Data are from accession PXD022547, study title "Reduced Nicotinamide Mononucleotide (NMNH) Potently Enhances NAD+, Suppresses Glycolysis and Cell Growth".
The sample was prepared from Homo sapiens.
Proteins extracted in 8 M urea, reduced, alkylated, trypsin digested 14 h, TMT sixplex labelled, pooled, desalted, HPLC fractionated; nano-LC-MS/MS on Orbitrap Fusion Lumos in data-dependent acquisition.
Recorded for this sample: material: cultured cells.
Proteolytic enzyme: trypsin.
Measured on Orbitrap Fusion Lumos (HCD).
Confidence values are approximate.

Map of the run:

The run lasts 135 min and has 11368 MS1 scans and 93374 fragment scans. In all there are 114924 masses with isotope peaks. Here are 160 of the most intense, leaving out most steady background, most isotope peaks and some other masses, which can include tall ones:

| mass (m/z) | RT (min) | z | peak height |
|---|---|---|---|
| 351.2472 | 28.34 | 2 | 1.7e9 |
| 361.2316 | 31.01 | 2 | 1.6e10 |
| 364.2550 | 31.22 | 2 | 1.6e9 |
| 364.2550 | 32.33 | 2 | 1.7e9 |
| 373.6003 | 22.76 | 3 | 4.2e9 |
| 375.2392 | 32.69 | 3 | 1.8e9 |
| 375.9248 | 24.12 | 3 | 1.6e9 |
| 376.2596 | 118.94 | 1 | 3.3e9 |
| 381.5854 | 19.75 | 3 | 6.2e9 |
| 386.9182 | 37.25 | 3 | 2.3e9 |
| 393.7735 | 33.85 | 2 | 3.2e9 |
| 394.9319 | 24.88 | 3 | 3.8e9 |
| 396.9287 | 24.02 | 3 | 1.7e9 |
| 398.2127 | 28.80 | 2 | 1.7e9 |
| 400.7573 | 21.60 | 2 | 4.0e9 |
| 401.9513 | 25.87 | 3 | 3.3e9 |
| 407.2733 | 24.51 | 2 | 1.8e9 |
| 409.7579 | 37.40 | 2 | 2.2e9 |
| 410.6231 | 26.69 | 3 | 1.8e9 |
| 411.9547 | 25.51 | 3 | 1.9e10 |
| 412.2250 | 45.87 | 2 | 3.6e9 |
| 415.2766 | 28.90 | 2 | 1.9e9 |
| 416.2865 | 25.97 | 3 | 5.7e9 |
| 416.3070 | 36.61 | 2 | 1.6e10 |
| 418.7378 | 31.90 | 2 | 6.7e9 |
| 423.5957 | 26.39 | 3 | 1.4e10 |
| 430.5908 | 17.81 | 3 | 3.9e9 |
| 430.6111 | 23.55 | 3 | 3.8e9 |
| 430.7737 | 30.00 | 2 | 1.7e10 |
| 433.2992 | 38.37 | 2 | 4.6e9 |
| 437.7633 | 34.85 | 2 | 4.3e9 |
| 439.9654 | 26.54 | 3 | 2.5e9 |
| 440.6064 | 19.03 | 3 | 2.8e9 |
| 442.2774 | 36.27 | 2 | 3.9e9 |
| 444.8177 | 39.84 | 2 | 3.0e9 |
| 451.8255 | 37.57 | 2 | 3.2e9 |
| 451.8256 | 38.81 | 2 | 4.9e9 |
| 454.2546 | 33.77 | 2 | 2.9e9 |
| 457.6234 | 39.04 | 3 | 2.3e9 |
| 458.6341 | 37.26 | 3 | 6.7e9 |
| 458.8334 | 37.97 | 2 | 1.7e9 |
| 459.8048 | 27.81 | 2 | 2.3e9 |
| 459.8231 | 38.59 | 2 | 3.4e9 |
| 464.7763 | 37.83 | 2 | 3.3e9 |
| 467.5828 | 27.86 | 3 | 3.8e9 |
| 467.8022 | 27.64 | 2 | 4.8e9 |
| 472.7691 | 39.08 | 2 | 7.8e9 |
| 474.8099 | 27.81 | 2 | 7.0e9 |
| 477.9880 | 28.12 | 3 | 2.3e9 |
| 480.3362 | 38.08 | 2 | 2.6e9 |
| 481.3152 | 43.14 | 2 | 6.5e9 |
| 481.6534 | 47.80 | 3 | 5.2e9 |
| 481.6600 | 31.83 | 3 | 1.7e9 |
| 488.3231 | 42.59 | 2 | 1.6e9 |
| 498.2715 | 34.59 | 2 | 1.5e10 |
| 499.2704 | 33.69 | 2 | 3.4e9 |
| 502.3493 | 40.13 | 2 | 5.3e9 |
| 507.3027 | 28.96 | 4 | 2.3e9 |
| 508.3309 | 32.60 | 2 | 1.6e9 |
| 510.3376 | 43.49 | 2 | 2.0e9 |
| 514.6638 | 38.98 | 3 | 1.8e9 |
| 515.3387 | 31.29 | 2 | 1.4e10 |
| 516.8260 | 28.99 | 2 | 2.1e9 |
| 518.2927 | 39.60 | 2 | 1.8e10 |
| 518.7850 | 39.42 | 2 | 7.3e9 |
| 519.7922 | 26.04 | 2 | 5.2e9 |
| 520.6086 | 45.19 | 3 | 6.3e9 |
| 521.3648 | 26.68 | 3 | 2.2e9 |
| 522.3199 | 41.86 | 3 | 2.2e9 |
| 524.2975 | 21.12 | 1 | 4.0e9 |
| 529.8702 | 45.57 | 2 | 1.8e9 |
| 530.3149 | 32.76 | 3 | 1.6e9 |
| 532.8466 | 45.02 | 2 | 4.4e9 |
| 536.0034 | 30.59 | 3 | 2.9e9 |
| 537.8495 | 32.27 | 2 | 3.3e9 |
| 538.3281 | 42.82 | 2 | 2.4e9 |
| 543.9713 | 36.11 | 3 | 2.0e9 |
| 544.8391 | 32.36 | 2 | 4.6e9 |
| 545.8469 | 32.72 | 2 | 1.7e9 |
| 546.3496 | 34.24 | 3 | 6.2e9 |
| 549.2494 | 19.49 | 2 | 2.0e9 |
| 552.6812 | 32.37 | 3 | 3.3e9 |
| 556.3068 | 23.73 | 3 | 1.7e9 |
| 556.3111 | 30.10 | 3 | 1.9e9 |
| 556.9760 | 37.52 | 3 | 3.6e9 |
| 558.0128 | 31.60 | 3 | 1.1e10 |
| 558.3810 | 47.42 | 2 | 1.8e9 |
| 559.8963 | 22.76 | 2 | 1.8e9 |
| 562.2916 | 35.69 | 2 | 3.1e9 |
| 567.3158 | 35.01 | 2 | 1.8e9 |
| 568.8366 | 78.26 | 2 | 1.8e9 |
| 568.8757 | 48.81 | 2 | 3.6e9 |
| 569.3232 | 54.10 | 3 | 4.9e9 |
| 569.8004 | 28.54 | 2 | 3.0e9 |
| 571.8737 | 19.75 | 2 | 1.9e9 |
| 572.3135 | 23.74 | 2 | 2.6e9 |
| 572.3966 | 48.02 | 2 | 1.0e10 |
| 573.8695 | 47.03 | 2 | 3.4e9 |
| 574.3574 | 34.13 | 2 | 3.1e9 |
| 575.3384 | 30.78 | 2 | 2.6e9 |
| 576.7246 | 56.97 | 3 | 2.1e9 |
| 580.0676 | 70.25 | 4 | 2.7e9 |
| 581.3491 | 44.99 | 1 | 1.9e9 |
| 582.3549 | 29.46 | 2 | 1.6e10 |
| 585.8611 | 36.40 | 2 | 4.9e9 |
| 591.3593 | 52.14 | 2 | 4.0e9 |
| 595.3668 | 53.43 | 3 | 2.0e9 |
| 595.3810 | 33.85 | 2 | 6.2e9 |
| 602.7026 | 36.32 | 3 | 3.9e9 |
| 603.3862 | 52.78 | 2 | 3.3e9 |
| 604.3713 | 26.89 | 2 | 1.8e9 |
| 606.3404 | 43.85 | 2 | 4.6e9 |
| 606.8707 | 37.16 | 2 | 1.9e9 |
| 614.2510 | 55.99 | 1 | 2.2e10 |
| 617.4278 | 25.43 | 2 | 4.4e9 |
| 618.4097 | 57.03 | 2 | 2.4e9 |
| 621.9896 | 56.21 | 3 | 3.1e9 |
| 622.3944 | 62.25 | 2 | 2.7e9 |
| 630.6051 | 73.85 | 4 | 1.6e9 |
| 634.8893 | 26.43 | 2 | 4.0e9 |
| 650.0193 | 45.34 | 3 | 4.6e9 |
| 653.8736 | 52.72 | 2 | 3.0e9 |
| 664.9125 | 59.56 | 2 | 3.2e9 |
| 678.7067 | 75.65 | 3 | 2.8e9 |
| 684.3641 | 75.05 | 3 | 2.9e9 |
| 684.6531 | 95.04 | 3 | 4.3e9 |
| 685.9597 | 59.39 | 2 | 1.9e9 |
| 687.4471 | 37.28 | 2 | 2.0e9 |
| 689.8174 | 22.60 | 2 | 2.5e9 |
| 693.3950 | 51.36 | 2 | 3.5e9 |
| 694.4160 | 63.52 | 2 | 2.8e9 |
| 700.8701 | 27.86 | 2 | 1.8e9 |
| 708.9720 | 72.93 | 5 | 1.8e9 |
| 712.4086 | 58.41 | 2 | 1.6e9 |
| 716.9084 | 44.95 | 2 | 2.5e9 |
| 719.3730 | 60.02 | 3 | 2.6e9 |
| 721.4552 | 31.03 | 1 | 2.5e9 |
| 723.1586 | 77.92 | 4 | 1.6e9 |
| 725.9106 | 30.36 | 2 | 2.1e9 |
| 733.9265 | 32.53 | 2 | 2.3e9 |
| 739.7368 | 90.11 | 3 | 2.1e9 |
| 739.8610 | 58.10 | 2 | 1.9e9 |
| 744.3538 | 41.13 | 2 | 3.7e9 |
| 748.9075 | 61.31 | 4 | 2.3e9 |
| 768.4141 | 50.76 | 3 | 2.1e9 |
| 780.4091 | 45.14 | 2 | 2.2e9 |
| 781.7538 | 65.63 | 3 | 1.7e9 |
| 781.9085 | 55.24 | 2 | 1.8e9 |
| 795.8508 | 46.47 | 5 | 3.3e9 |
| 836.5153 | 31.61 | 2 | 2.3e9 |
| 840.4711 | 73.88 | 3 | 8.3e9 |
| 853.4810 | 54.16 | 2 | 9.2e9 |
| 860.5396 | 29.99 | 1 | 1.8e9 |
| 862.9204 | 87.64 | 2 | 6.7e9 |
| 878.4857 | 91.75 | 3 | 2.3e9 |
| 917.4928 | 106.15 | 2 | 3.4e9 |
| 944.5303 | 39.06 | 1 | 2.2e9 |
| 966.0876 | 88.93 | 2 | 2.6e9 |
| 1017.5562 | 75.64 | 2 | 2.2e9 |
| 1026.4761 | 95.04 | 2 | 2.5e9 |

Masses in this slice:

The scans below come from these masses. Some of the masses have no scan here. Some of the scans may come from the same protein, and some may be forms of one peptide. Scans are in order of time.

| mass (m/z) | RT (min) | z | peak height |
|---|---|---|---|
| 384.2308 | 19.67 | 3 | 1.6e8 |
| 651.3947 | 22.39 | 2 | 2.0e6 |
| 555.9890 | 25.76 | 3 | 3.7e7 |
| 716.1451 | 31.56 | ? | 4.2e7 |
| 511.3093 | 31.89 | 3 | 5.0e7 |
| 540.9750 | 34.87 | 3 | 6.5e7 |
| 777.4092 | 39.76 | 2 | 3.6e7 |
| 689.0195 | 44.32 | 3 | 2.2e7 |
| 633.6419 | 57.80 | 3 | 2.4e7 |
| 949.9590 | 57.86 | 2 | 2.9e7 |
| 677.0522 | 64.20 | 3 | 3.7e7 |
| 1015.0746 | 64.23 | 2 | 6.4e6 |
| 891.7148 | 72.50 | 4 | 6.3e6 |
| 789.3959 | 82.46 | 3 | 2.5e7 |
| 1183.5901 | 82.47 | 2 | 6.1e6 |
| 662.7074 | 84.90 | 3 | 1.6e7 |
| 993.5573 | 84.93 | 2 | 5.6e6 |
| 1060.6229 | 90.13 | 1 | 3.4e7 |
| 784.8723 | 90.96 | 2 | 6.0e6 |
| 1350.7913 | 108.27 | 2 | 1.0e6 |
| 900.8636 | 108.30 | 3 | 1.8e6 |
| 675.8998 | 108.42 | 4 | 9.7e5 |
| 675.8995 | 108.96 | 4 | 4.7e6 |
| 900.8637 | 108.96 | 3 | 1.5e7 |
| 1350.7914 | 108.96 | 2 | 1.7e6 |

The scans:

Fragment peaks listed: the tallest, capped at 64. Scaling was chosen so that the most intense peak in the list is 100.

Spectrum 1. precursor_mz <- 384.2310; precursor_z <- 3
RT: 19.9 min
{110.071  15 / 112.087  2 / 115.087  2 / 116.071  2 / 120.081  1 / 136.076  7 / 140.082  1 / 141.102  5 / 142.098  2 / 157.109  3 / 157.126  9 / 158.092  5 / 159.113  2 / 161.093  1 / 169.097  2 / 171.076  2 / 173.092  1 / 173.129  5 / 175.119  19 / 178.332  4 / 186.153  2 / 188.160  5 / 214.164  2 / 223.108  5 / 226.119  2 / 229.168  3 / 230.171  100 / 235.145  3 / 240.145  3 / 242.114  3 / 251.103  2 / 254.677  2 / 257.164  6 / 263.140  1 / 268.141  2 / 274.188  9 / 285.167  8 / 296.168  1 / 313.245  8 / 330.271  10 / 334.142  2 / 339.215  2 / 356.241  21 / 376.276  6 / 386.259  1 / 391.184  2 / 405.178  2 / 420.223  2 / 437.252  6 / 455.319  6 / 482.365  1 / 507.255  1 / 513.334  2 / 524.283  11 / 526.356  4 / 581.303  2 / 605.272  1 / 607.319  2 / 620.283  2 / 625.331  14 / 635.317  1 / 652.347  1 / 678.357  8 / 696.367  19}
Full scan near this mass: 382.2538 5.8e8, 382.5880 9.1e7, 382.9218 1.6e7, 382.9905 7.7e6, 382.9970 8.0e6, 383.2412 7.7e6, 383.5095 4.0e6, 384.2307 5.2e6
Peak annotations: no assignments
Match: unassigned

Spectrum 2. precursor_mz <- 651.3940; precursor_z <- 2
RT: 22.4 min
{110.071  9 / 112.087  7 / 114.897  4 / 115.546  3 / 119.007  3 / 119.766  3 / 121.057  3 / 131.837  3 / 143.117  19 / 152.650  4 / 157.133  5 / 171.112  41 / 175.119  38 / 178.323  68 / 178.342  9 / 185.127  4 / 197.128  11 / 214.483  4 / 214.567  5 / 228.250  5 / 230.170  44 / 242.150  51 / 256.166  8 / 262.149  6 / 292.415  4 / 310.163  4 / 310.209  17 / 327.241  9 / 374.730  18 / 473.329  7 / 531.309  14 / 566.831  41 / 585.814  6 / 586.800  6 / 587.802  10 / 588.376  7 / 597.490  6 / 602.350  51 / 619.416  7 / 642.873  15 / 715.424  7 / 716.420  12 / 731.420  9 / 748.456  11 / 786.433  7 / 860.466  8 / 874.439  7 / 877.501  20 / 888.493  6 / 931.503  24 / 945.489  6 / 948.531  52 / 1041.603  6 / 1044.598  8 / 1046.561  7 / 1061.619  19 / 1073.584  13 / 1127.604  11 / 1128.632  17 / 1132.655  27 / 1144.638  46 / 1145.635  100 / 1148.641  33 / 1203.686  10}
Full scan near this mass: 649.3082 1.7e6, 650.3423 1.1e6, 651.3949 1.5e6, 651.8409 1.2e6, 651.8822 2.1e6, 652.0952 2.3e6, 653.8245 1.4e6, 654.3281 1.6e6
Peak annotations: no assignments
Match: no peptide assigned

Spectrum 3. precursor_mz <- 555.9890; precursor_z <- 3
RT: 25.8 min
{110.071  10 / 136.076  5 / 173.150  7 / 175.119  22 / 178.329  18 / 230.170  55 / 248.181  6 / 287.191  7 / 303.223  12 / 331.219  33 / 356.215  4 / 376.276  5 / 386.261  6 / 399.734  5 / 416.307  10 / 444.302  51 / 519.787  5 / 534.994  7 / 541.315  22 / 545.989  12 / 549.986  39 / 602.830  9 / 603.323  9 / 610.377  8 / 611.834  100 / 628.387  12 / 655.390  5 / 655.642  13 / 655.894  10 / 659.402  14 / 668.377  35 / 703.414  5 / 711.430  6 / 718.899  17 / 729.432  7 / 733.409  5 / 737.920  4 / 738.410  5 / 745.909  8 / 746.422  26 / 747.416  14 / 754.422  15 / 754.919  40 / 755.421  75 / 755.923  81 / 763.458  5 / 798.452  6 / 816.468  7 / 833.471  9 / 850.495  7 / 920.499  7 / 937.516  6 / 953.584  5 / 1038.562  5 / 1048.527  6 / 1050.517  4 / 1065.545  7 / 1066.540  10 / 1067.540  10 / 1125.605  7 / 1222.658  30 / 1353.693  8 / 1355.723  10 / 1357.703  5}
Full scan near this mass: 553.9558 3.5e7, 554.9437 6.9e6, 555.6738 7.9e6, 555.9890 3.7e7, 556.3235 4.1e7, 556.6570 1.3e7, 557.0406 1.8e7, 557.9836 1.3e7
Peak annotations:
175.119  y_1
763.458  y_5
850.495  y_6
937.516  y_7
1038.562  y_8
519.787  y_8++
1125.605  y_9
1222.658  y_10
611.834  y_10++
668.377  y_11++
331.219  b_1
444.302  b_2
628.387  b_4
729.432  b_5
816.468  b_6
746.422  b_11++
659.402  y_4-NH3
833.471  y_6-NH3
920.499  y_7-NH3
602.830  y_10-H2O++
603.323  y_10-NH3++
610.377  b_4-H2O
711.430  b_5-H2O
798.452  b_6-H2O
737.920  b_11-NH3++
303.223  a_1
416.307  a_2
549.986  prec-H2O+++
230.170  intact tag
Match: (tmt)-TLPSTSSSGSK(tmt)R (very strong)
Source protein: Nuclear factor 1 C-type (NFIC, P08651)

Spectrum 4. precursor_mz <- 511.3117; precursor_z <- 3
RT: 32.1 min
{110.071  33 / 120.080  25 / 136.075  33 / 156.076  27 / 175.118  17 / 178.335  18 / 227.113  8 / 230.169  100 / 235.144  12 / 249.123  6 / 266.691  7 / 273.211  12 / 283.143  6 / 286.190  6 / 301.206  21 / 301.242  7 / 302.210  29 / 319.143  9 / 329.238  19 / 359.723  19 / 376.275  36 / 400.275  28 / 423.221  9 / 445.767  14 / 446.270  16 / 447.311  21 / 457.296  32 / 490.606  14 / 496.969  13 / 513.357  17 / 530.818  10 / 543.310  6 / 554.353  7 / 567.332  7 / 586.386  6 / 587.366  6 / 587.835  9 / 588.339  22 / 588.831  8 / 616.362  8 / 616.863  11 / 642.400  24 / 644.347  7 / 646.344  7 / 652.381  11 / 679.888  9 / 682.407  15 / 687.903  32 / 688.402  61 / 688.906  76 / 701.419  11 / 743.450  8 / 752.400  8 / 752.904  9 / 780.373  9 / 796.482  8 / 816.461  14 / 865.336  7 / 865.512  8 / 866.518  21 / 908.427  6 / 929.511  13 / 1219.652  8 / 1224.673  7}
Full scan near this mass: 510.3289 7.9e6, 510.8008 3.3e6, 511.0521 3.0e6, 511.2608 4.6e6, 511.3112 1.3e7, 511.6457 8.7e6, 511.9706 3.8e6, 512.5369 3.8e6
Peak annotations:
376.275  y_1
447.311  y_2
302.210  y_3++
359.723  y_4++
445.767  y_6++
616.362  y_9++
301.206  b_1
400.275  b_2
513.357  b_3
642.400  b_4
743.450  b_5
929.511  b_7
543.310  b_8++
586.386  y_3-NH3
701.419  y_4-NH3
273.211  a_1
230.169  intact tag
446.270  y_6++ iso1
616.863  y_9++ iso1
Match: (tmt)-AVIETADRAK(tmt) (very strong)
Source protein: Peptidyl-prolyl cis-trans isomerase D (PPID, Q08752)

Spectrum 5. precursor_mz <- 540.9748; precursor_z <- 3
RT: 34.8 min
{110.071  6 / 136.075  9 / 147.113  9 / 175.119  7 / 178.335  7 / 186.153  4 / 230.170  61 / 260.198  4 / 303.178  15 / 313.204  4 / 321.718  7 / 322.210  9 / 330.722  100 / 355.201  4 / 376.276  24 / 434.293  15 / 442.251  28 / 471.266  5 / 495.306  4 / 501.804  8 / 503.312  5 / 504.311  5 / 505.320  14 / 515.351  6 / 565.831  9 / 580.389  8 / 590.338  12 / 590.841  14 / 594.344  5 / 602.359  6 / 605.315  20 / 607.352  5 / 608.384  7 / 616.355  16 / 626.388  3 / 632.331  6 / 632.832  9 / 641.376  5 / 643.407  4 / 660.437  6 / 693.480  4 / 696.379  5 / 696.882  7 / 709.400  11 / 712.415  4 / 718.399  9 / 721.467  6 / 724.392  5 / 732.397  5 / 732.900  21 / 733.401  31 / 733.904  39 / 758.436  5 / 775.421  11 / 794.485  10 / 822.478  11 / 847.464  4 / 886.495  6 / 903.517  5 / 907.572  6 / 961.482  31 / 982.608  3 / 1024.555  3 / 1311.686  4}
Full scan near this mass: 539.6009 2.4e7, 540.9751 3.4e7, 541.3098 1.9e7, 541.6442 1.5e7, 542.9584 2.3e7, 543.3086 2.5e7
Peak annotations:
376.276  y_1
660.437  y_3
330.722  y_3++
903.517  y_6
590.338  y_8++
442.251  b_2
605.315  b_3
718.399  b_4
775.421  b_5
961.482  b_7
515.351  y_2-NH3
643.407  y_3-NH3
322.210  y_3-NH3++
758.436  y_4-NH3
886.495  y_6-NH3
136.075  imm(Y)
230.170  intact tag
590.841  y_8++ iso1
Match: (tmt)-PDYLGADQRK(tmt) (very strong)
Source protein: 26S proteasome regulatory subunit 7 (PSMC2, P35998)

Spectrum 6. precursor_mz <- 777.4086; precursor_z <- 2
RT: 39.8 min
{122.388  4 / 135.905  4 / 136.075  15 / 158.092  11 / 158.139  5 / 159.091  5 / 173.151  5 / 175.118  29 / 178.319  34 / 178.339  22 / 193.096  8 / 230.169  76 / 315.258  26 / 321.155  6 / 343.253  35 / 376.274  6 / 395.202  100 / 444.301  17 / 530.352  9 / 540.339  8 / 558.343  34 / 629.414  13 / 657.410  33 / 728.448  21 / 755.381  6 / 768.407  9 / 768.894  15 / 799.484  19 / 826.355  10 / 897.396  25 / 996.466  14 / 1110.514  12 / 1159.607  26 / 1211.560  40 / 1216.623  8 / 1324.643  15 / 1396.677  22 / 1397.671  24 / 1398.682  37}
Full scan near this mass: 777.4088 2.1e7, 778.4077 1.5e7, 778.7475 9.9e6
Peak annotations:
175.118  y_1
395.202  y_3
897.396  y_9
996.466  y_10
1110.514  y_11
1211.560  y_12
343.253  b_1
444.301  b_2
558.343  b_3
657.410  b_4
728.448  b_5
799.484  b_6
1159.607  b_10
1216.623  b_11
158.092  y_1-NH3
321.155  y_2-NH3
315.258  a_1
530.352  a_3
629.414  a_4
768.407  prec-H2O++
768.894  prec-NH3++
136.075  imm(Y)
230.169  intact tag
Match: (tmt)-LTNVAATSGDGYR (very strong)
Source protein: Prolyl 3-hydroxylase 1 (P3H1, Q32P28)

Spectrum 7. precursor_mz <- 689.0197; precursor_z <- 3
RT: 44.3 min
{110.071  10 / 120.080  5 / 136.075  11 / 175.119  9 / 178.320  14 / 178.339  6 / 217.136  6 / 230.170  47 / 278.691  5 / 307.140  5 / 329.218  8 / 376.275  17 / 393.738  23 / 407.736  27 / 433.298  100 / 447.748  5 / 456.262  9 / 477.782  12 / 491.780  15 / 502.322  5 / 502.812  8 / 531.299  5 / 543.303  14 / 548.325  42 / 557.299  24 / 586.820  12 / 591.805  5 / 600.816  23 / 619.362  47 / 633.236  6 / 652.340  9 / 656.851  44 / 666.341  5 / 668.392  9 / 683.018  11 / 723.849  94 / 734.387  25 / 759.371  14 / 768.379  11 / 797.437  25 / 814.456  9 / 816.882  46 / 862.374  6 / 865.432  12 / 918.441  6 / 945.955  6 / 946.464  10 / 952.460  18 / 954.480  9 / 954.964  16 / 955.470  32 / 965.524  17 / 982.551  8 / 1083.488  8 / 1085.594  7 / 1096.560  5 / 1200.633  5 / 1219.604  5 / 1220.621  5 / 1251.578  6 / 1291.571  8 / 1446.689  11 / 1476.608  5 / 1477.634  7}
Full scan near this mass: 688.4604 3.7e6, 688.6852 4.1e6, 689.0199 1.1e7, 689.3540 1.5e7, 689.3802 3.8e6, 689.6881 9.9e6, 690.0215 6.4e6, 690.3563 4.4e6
Peak annotations:
376.275  y_1
433.298  y_2
548.325  y_3
619.362  y_4
734.387  y_5
865.432  y_6
952.460  y_7
278.691  b_3++
814.456  b_5
407.736  b_5++
456.262  b_6++
982.551  b_7
491.780  b_7++
557.299  b_8++
1200.633  b_9
600.816  b_9++
666.341  b_10++
1446.689  b_11
723.849  b_11++
759.371  b_12++
816.882  b_13++
531.299  y_3-NH3
668.392  b_4-NH3
797.437  b_5-NH3
447.748  b_6-NH3++
965.524  b_7-NH3
1096.560  b_8-NH3
591.805  b_9-H2O++
683.018  prec-H2O+++
633.236  internal PAMSMD
230.170  intact tag
Match: (tmt)-LGREEPAMSMDAN(deam)GK(tmt) (very strong)
Source protein: Coatomer subunit beta' (COPB2, P35606)

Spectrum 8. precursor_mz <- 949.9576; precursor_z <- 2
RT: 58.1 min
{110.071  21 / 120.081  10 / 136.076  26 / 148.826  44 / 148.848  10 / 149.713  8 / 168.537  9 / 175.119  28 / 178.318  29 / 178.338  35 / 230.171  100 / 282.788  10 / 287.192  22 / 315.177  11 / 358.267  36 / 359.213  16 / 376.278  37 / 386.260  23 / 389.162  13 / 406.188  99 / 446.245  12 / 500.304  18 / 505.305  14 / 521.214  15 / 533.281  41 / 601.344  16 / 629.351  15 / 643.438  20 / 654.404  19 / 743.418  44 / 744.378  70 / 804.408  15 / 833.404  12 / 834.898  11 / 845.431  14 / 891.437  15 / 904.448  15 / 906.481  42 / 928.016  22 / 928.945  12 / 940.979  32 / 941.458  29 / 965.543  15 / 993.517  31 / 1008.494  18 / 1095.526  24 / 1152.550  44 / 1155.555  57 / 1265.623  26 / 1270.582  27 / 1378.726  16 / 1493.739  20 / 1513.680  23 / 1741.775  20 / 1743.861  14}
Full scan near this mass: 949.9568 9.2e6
Peak annotations:
175.119  y_1
406.188  y_3
521.214  y_4
804.408  y_7
891.437  y_8
1155.555  y_10
1270.582  y_11
1513.680  y_13
287.192  b_1
386.260  b_2
500.304  b_3
629.351  b_4
744.378  b_5
845.431  b_6
1008.494  b_7
1095.526  b_8
1152.550  b_9
1265.623  b_10
1378.726  b_11
1493.739  b_12
389.162  y_3-NH3
358.267  a_2
941.458  prec-NH3++
136.076  imm(Y)
230.171  intact tag
Match: (tmt)-GVNEDTYSGILDC(cam)AR (very strong)
Source protein: Mitochondrial glutamate carrier 1 (SLC25A22, Q9H936)

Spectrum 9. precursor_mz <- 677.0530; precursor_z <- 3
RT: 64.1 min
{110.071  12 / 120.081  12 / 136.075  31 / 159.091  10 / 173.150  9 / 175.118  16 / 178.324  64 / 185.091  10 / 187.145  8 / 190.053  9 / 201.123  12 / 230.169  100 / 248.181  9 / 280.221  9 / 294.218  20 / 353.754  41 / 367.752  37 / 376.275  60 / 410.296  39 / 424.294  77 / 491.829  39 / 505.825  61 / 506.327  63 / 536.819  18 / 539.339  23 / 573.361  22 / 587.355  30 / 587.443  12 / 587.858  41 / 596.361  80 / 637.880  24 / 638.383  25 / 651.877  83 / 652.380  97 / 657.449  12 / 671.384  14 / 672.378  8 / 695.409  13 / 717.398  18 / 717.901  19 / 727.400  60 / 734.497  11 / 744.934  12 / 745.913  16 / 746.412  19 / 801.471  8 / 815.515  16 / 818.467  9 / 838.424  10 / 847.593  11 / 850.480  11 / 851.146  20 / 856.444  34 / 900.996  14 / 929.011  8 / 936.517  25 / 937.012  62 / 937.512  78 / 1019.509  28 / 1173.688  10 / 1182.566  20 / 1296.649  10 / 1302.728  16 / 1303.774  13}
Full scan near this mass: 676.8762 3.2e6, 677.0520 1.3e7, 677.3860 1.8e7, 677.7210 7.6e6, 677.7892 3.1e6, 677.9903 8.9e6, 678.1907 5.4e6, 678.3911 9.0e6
Peak annotations:
376.275  y_1
539.339  y_2
596.361  y_3
727.400  y_4
856.444  y_5
1019.509  y_6
1182.566  y_7
294.218  b_1++
734.497  b_2
367.752  b_2++
424.294  b_3++
505.825  b_4++
587.355  b_5++
651.877  b_6++
717.398  b_7++
745.913  b_8++
838.424  y_5-H2O
120.081  imm(F)
136.075  imm(Y)
230.169  intact tag
506.327  b_4++ iso1
587.858  b_5++ iso1
652.380  b_6++ iso1
717.901  b_7++ iso1
746.412  b_8++ iso1
Match: (tmt)-K(tmt)FLYYEMGYK(tmt) (very strong)
Source protein: Glycerol-3-phosphate dehydrogenase, mitochondrial (GPD2, P43304)

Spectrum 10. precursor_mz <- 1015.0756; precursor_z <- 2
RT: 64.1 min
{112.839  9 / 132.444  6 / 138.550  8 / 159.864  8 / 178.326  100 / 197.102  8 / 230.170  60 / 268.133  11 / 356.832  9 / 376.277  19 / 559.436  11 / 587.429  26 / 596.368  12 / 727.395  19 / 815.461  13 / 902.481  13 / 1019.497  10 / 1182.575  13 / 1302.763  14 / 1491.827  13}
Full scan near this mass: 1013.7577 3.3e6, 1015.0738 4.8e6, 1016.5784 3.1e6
Same neutral mass as scan 9, at another charge and at about the same time. Shared peaks include that scan's y_1, y_3, y_4, y_6 and y_7.
Peak annotations:
376.277  y_1
596.368  y_3
727.395  y_4
1019.497  y_6
1182.575  y_7
587.429  b_1
1302.763  b_6
559.436  a_1
230.170  intact tag
Match: (tmt)-K(tmt)FLYYEMGYK(tmt) (very strong)
Source protein: Glycerol-3-phosphate dehydrogenase, mitochondrial (GPD2, P43304)

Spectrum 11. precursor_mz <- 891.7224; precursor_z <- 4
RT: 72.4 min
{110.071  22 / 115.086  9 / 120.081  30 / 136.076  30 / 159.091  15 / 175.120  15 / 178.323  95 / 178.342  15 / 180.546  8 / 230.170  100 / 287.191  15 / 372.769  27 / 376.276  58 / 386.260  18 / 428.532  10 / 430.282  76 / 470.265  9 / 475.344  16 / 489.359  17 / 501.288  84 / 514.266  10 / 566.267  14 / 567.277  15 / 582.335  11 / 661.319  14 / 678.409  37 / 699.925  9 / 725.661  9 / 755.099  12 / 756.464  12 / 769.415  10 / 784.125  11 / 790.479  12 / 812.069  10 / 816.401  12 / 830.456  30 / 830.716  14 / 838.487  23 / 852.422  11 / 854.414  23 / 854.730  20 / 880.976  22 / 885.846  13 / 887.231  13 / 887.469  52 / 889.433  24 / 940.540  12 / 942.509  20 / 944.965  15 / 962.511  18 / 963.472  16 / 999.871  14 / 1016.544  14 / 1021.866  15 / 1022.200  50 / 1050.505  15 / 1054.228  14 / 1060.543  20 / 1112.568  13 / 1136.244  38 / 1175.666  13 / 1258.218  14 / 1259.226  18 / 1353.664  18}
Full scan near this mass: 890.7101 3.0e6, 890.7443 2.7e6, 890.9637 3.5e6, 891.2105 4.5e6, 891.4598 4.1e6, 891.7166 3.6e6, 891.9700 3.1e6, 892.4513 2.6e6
Peak annotations:
376.276  y_1
475.344  y_2
372.769  y_4++
430.282  y_5++
838.487  y_13++
678.409  y_14+++
1021.866  y_23+++
287.191  b_1
386.260  b_2
501.288  b_3
661.319  b_4
889.433  b_6
944.965  b_13++
887.469  prec-NH3++++
136.076  imm(Y)
230.170  intact tag
1022.200  y_23+++ iso1
Match: (tmt)-GVN(deam)C(cam)IDYYSGGDK(tmt)PYLISGADDRLVK(tmt) (strong)
Source protein: Coatomer subunit beta' (COPB2, P35606)

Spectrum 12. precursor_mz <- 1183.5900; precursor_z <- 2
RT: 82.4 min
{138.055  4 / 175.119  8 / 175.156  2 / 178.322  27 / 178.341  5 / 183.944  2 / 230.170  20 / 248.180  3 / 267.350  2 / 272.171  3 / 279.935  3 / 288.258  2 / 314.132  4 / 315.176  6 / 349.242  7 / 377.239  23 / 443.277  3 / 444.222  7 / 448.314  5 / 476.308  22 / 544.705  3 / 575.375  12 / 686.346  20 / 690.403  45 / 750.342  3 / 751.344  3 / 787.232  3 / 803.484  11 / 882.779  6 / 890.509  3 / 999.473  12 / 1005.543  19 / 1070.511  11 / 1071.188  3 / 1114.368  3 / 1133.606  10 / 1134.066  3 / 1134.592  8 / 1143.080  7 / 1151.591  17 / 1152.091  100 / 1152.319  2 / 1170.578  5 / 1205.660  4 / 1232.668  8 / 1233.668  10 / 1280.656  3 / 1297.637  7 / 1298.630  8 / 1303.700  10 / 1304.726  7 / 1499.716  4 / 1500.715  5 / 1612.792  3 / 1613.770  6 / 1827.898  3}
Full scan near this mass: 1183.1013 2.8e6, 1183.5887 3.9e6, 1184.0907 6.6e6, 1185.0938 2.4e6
Peak annotations:
175.119  y_1
750.342  y_6
377.239  b_1
476.308  b_2
575.375  b_3
690.403  b_4
803.484  b_5
890.509  b_6
1005.543  b_7
1133.606  b_8
1232.668  b_9
1303.700  b_10
315.176  y_3-CH4SO
444.222  y_4-CH4SO
686.346  y_6-CH4SO
999.473  y_9-CH4SO
1070.511  y_10-CH4SO
1297.637  y_12-CH4SO
349.242  a_1
448.314  a_2
1151.591  prec-CH4SO++
314.132  internal PTD
230.170  intact tag
1233.668  b_9 iso1
1298.630  y_12-CH4SO iso1
Match: (tmt)-FVVDLSDQVAPTDIEEGM(ox)R (very strong)
Source protein: 26S proteasome regulatory subunit 7 (PSMC2, P35998)

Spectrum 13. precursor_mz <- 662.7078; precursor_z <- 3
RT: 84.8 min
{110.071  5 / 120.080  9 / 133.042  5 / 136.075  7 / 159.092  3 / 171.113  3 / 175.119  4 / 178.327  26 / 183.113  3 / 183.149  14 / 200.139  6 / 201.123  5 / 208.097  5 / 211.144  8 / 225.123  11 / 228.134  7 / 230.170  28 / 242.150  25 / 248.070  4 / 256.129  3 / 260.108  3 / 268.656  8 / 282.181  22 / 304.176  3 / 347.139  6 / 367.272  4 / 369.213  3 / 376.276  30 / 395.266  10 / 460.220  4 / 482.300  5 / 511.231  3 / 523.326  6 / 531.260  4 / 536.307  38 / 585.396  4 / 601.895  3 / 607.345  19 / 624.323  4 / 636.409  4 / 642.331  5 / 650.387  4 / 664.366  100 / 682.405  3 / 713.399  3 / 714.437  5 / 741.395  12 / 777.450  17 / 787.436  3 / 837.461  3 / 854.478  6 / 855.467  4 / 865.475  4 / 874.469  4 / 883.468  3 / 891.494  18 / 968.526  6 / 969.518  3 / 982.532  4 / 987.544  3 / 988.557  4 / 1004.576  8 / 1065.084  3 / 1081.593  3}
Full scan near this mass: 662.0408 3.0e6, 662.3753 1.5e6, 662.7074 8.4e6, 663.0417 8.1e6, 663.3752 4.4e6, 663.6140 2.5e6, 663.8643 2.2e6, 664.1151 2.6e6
Peak annotations:
376.276  y_1
536.307  y_2
268.656  y_2++
607.345  y_3
304.176  y_3++
664.366  y_4
777.450  y_5
891.494  y_6
1004.576  y_7
242.150  b_2
523.326  b_5
636.409  b_6
883.468  b_8
982.532  b_9
874.469  y_6-NH3
987.544  y_7-NH3
225.123  b_2-NH3
171.113  internal IG
183.113  internal LS-H2O
183.149  internal PI-CO
200.139  internal LN-CO
201.123  internal LS
211.144  internal PI
228.134  internal LN
248.070  internal SC(cam)
260.108  internal C(cam)V
282.181  internal PIA
347.139  internal SC(cam)V
395.266  internal PIAL
460.220  internal LSC(cam)V
482.300  internal PIALS
642.331  internal PIALSC(cam)
133.042  imm(C(cam))
230.170  intact tag
Match: LQPIALSC(cam)VLNIGAC(cam)K(tmt) (very strong)
Source protein: Peptidyl-prolyl cis-trans isomerase D (PPID, Q08752)

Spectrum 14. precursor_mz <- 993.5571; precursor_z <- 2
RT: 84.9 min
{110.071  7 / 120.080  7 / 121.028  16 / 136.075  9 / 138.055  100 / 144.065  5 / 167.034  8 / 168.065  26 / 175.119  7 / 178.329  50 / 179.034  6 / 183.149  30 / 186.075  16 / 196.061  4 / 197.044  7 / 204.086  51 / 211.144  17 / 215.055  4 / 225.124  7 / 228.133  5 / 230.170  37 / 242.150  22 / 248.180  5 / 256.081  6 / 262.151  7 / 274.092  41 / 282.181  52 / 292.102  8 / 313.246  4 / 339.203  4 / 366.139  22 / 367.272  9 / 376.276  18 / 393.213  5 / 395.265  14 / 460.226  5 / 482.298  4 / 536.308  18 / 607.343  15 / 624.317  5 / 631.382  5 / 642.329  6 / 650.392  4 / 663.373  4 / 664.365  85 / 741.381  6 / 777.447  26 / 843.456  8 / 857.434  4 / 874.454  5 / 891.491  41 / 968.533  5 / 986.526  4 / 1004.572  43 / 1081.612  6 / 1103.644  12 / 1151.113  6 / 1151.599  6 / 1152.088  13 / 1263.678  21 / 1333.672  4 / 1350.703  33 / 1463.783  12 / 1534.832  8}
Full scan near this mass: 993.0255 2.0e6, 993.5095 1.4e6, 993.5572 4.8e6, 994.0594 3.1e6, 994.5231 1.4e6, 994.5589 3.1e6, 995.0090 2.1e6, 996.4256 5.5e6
The same neutral mass as scan 13, in a different charge state and at about the same time. Shared peaks include scan 13's b_2, y_1, y_2, y_3, y_4, y_5, y_6 and y_7.
Peak annotations:
376.276  y_1
536.308  y_2
607.343  y_3
664.365  y_4
777.447  y_5
891.491  y_6
1004.572  y_7
1103.644  y_8
1263.678  y_9
1350.703  y_10
1463.783  y_11
1534.832  y_12
242.150  b_2
339.203  b_3
874.454  y_6-NH3
1333.672  y_10-NH3
225.124  b_2-NH3
282.181  internal PIA
395.265  internal PIAL
460.226  internal LSC(cam)V
482.298  internal PIALS
642.329  internal PIALSC(cam)
230.170  intact tag
Match: LQPIALSC(cam)VLNIGAC(cam)K(tmt) (very strong)
Source protein: Peptidyl-prolyl cis-trans isomerase D (PPID, Q08752)

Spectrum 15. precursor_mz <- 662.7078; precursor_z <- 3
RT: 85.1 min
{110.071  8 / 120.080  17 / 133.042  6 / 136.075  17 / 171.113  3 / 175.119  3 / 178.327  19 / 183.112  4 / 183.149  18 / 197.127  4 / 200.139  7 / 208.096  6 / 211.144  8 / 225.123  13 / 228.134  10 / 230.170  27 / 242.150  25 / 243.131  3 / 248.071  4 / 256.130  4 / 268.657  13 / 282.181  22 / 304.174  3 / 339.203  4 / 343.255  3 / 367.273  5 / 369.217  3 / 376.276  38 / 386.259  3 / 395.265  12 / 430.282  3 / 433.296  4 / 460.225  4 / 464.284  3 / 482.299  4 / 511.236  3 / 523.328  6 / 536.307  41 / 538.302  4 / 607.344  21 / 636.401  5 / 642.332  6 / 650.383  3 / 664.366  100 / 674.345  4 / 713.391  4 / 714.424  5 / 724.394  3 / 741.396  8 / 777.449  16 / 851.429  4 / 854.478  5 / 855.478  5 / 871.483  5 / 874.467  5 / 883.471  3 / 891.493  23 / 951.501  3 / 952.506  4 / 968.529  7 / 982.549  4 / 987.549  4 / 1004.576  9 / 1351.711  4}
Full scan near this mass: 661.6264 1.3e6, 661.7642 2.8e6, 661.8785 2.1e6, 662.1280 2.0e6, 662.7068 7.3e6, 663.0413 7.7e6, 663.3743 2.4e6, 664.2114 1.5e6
The same precursor as scan 13 and at about the same time. The peaks in common include that scan's y_2, y_2++, y_3, y_3++, y_4, y_5, y_6 and y_7.
Peak annotations:
376.276  y_1
536.307  y_2
268.657  y_2++
607.344  y_3
304.174  y_3++
664.366  y_4
777.449  y_5
891.493  y_6
1004.576  y_7
242.150  b_2
339.203  b_3
523.328  b_5
883.471  b_8
874.467  y_6-NH3
987.549  y_7-NH3
225.123  b_2-NH3
855.478  a_8
171.113  internal IG
183.149  internal PI-CO
200.139  internal LN-CO
211.144  internal PI
228.134  internal LN
248.071  internal SC(cam)
282.181  internal PIA
395.265  internal PIAL
460.225  internal LSC(cam)V
482.299  internal PIALS
642.332  internal PIALSC(cam)
133.042  imm(C(cam))
230.170  intact tag
Match: LQPIALSC(cam)VLNIGAC(cam)K(tmt) (very strong)
Source protein: Peptidyl-prolyl cis-trans isomerase D (PPID, Q08752)

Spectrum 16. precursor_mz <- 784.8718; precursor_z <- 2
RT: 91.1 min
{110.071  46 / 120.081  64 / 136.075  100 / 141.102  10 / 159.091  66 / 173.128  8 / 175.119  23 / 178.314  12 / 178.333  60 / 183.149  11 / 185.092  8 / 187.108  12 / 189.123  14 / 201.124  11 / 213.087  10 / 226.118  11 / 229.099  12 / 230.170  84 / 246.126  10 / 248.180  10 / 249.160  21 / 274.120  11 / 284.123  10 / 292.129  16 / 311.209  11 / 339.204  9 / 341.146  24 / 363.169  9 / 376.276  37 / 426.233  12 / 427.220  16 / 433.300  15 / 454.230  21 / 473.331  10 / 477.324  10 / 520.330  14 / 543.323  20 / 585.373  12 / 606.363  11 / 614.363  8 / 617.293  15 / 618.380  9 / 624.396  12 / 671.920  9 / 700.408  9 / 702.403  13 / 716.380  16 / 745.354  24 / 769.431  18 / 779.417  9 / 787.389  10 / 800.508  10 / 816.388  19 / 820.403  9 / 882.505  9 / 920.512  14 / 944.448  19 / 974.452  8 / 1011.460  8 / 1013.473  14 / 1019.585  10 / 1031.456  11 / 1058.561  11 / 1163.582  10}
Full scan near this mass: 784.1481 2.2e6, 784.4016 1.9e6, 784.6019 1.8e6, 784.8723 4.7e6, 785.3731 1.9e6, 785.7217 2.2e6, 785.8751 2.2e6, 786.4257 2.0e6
Peak annotations:
189.123  y_2
213.087  b_2
284.123  b_3
341.146  b_4
454.230  b_5
617.293  b_6
745.354  b_7
816.388  b_8
944.448  b_9
1013.473  b_10-H2O
185.092  a_2
426.233  a_5
226.118  internal PAG
339.204  internal PAGI
363.169  internal YQA
136.075  imm(Y)
159.091  imm(W)
Match: DPAGIYQAQSWYLG (very strong)
Source protein: Nuclear factor 1 C-type (NFIC, P08651)

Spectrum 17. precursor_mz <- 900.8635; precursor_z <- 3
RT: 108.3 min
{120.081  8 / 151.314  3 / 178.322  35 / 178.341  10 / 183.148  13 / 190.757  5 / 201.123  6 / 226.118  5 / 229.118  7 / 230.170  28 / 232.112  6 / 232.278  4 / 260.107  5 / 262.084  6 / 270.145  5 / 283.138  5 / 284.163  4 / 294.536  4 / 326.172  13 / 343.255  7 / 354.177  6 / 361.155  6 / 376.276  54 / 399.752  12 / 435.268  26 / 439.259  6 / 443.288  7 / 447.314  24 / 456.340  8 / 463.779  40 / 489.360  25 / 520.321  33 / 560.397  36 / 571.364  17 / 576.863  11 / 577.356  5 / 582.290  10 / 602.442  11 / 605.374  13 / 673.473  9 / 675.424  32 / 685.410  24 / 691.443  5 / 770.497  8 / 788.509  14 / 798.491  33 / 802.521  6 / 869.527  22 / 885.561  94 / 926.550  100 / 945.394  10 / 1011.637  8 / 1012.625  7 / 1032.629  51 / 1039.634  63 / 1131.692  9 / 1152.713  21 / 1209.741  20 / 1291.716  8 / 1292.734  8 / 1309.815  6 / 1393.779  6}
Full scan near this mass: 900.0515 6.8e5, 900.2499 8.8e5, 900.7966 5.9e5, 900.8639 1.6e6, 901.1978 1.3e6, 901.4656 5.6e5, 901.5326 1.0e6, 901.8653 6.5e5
Peak annotations:
376.276  y_1
447.314  y_2
560.397  y_3
675.424  y_4
788.509  y_5
885.561  y_6
443.288  y_6++
1032.629  y_7
1131.692  y_8
1291.716  y_9
343.255  b_1
456.340  b_2
571.364  b_3
685.410  b_5
798.491  b_6
869.527  b_7
926.550  b_8
1039.634  b_9
1152.713  b_10
1209.741  b_11
770.497  y_5-H2O
1011.637  a_9
201.123  internal VT
229.118  internal IN(deam)
232.112  internal C(cam)V-CO
260.107  internal C(cam)V
262.084  internal TC(cam)
326.172  internal PID
361.155  internal VTC(cam)
439.259  internal PIDL
120.081  imm(F)
230.170  intact tag
Match: (tmt)-LIN(deam)GGIAGLIGVTC(cam)VFPIDLAK(tmt) (very strong)
Source protein: Mitochondrial glutamate carrier 1 (SLC25A22, Q9H936)

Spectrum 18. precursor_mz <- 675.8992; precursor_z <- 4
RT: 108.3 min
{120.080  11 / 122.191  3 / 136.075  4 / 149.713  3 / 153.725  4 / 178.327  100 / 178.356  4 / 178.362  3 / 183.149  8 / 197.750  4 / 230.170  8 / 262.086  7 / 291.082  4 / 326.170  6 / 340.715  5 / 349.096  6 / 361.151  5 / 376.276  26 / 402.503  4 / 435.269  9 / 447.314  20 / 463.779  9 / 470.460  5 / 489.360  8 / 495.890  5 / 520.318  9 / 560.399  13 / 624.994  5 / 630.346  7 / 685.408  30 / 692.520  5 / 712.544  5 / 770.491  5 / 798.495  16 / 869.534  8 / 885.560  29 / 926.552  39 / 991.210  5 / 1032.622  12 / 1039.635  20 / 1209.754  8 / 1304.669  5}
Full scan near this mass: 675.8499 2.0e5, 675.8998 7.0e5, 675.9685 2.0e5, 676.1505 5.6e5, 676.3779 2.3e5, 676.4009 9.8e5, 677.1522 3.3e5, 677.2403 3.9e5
The same neutral mass as scan 17, at another charge and at about the same time. Shared peaks include that scan's b_8, b_9, b_11, y_1, y_2, y_3, y_6 and y_7.
Peak annotations:
376.276  y_1
447.314  y_2
560.399  y_3
885.560  y_6
1032.622  y_7
685.408  b_5
798.495  b_6
869.534  b_7
926.552  b_8
1039.635  b_9
1209.754  b_11
770.491  y_5-H2O
262.086  internal TC(cam)
326.170  internal PID
120.080  imm(F)
230.170  intact tag
Match: (tmt)-LIN(deam)GGIAGLIGVTC(cam)VFPIDLAK(tmt) (strong)
Source protein: Mitochondrial glutamate carrier 1 (SLC25A22, Q9H936)

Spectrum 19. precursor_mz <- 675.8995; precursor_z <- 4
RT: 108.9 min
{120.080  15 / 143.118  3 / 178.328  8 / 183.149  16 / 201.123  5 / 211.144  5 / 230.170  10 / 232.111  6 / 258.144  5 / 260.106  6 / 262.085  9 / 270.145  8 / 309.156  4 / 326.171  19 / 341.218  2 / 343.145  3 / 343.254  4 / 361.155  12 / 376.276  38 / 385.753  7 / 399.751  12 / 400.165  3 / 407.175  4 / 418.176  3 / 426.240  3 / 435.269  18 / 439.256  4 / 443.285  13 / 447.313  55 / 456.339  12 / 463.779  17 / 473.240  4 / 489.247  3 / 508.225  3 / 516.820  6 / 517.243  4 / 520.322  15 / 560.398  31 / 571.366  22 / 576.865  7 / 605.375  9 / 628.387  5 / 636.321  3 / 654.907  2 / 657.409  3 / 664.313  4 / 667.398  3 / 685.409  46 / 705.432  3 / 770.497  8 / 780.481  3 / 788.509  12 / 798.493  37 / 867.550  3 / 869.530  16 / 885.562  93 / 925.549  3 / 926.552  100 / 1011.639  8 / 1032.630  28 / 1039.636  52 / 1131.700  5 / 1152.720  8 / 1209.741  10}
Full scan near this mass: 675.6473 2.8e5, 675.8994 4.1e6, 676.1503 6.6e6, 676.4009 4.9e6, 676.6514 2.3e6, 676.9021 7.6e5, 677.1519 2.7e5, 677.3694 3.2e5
The same neutral mass as scan 17, at another charge. The peaks in common include scan 17's y_1, y_2, y_3, y_5, y_6, y_6++, y_7 and y_8.
Peak annotations:
376.276  y_1
447.313  y_2
560.398  y_3
788.509  y_5
885.562  y_6
443.285  y_6++
1032.630  y_7
516.820  y_7++
1131.700  y_8
343.254  b_1
456.339  b_2
571.366  b_3
628.387  b_4
685.409  b_5
798.493  b_6
869.530  b_7
926.552  b_8
1039.636  b_9
1152.720  b_10
1209.741  b_11
657.409  y_4-H2O
770.497  y_5-H2O
385.753  y_5-H2O++
867.550  y_6-H2O
667.398  b_5-H2O
780.481  b_6-H2O
1011.639  a_9
183.149  internal PI-CO
201.123  internal VT
211.144  internal PI
232.111  internal C(cam)V-CO
258.144  internal GVT
260.106  internal C(cam)V
262.085  internal TC(cam)
326.171  internal PID
341.218  internal GLIG
343.145  internal VTC(cam)-H2O
361.155  internal VTC(cam)
407.175  internal C(cam)VF
418.176  internal GVTC(cam)
439.256  internal PIDL
473.240  internal FPID
508.225  internal TC(cam)VF
120.080  imm(F)
230.170  intact tag
Match: (tmt)-LIN(deam)GGIAGLIGVTC(cam)VFPIDLAK(tmt) (very strong)
Source protein: Mitochondrial glutamate carrier 1 (SLC25A22, Q9H936)

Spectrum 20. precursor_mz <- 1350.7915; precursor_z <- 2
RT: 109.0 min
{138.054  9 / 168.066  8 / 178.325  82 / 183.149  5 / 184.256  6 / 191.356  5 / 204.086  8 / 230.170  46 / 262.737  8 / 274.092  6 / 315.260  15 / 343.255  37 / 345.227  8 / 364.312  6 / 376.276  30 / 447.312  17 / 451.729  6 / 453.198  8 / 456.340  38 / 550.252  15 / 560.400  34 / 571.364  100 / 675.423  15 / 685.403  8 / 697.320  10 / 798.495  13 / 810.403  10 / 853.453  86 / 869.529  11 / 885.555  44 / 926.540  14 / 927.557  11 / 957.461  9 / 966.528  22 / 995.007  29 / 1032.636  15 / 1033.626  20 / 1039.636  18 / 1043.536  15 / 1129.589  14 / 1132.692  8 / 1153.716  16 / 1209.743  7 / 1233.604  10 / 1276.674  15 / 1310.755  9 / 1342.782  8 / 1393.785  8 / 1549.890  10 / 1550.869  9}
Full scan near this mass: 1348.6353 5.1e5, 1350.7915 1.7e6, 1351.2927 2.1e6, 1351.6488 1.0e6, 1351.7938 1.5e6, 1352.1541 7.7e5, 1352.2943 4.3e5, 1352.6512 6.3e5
Same neutral mass as scan 17, in a different charge state. Recurring here: scan 17's b_9, b_11, y_1, y_2, y_3, y_4, y_6 and y_7.
Peak annotations:
376.276  y_1
447.312  y_2
560.400  y_3
675.423  y_4
885.555  y_6
1032.636  y_7
343.255  b_1
456.340  b_2
571.364  b_3
685.403  b_5
798.495  b_6
869.529  b_7
926.540  b_8
1039.636  b_9
1209.743  b_11
315.260  a_1
230.170  intact tag
Match: (tmt)-LIN(deam)GGIAGLIGVTC(cam)VFPIDLAK(tmt) (very strong)
Source protein: Mitochondrial glutamate carrier 1 (SLC25A22, Q9H936)

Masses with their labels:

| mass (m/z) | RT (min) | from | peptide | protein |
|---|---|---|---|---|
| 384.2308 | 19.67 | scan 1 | unknown | - |
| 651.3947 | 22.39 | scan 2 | unknown | - |
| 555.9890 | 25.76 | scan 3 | (tmt)-TLPSTSSSGSK(tmt)R | NFIC |
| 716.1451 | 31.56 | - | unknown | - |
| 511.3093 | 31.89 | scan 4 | (tmt)-AVIETADRAK(tmt) | PPID |
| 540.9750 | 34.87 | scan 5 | (tmt)-PDYLGADQRK(tmt) | PSMC2 |
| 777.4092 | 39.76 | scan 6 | (tmt)-LTNVAATSGDGYR | P3H1 |
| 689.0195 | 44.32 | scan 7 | (tmt)-LGREEPAMSMDAN(deam)GK(tmt) | COPB2 |
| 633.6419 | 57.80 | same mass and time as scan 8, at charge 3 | (tmt)-GVNEDTYSGILDC(cam)AR | SLC25A22 |
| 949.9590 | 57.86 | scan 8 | (tmt)-GVNEDTYSGILDC(cam)AR | SLC25A22 |
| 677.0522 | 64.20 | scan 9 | (tmt)-K(tmt)FLYYEMGYK(tmt) | GPD2 |
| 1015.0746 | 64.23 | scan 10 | (tmt)-K(tmt)FLYYEMGYK(tmt) | GPD2 |
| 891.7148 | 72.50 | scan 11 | (tmt)-GVN(deam)C(cam)IDYYSGGDK(tmt)PYLISGADDRLVK(tmt) | COPB2 |
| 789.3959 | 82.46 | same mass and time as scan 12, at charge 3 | (tmt)-FVVDLSDQVAPTDIEEGM(ox)R | PSMC2 |
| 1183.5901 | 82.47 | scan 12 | (tmt)-FVVDLSDQVAPTDIEEGM(ox)R | PSMC2 |
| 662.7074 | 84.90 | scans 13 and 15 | LQPIALSC(cam)VLNIGAC(cam)K(tmt) | PPID |
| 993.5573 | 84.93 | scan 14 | LQPIALSC(cam)VLNIGAC(cam)K(tmt) | PPID |
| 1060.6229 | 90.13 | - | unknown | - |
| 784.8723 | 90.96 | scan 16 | DPAGIYQAQSWYLG | NFIC |
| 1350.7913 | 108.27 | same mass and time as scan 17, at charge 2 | (tmt)-LIN(deam)GGIAGLIGVTC(cam)VFPIDLAK(tmt) | SLC25A22 |
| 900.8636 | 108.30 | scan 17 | (tmt)-LIN(deam)GGIAGLIGVTC(cam)VFPIDLAK(tmt) | SLC25A22 |
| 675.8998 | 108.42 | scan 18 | (tmt)-LIN(deam)GGIAGLIGVTC(cam)VFPIDLAK(tmt) | SLC25A22 |
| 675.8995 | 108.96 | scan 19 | (tmt)-LIN(deam)GGIAGLIGVTC(cam)VFPIDLAK(tmt) | SLC25A22 |
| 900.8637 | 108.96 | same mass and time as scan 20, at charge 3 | (tmt)-LIN(deam)GGIAGLIGVTC(cam)VFPIDLAK(tmt) | SLC25A22 |
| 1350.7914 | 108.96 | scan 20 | (tmt)-LIN(deam)GGIAGLIGVTC(cam)VFPIDLAK(tmt) | SLC25A22 |

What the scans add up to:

- Scans 3 and 16: 2 peptides of Nuclear factor 1 C-type (NFIC, P08651). These scans cover residues 270-281 and 495-508 of its 508 residues.
- Scans 4, 13, 14 and 15: 2 peptides of Peptidyl-prolyl cis-trans isomerase D (PPID, Q08752). These scans cover residues 258-283 of its 370 residues.
- Scans 5 and 12: 2 peptides of 26S proteasome regulatory subunit 7 (PSMC2, P35998). These scans cover residues 2-11 and 121-139 of its 433 residues.
- Scans 7 and 11: 2 peptides of Coatomer subunit beta' (COPB2, P35606). These scans cover residues 187-212 and 299-313 of its 906 residues.
- Scans 8, 17, 18, 19 and 20: 2 peptides of Mitochondrial glutamate carrier 1 (SLC25A22, Q9H936). These scans cover residues 12-33 and 259-273 of its 323 residues.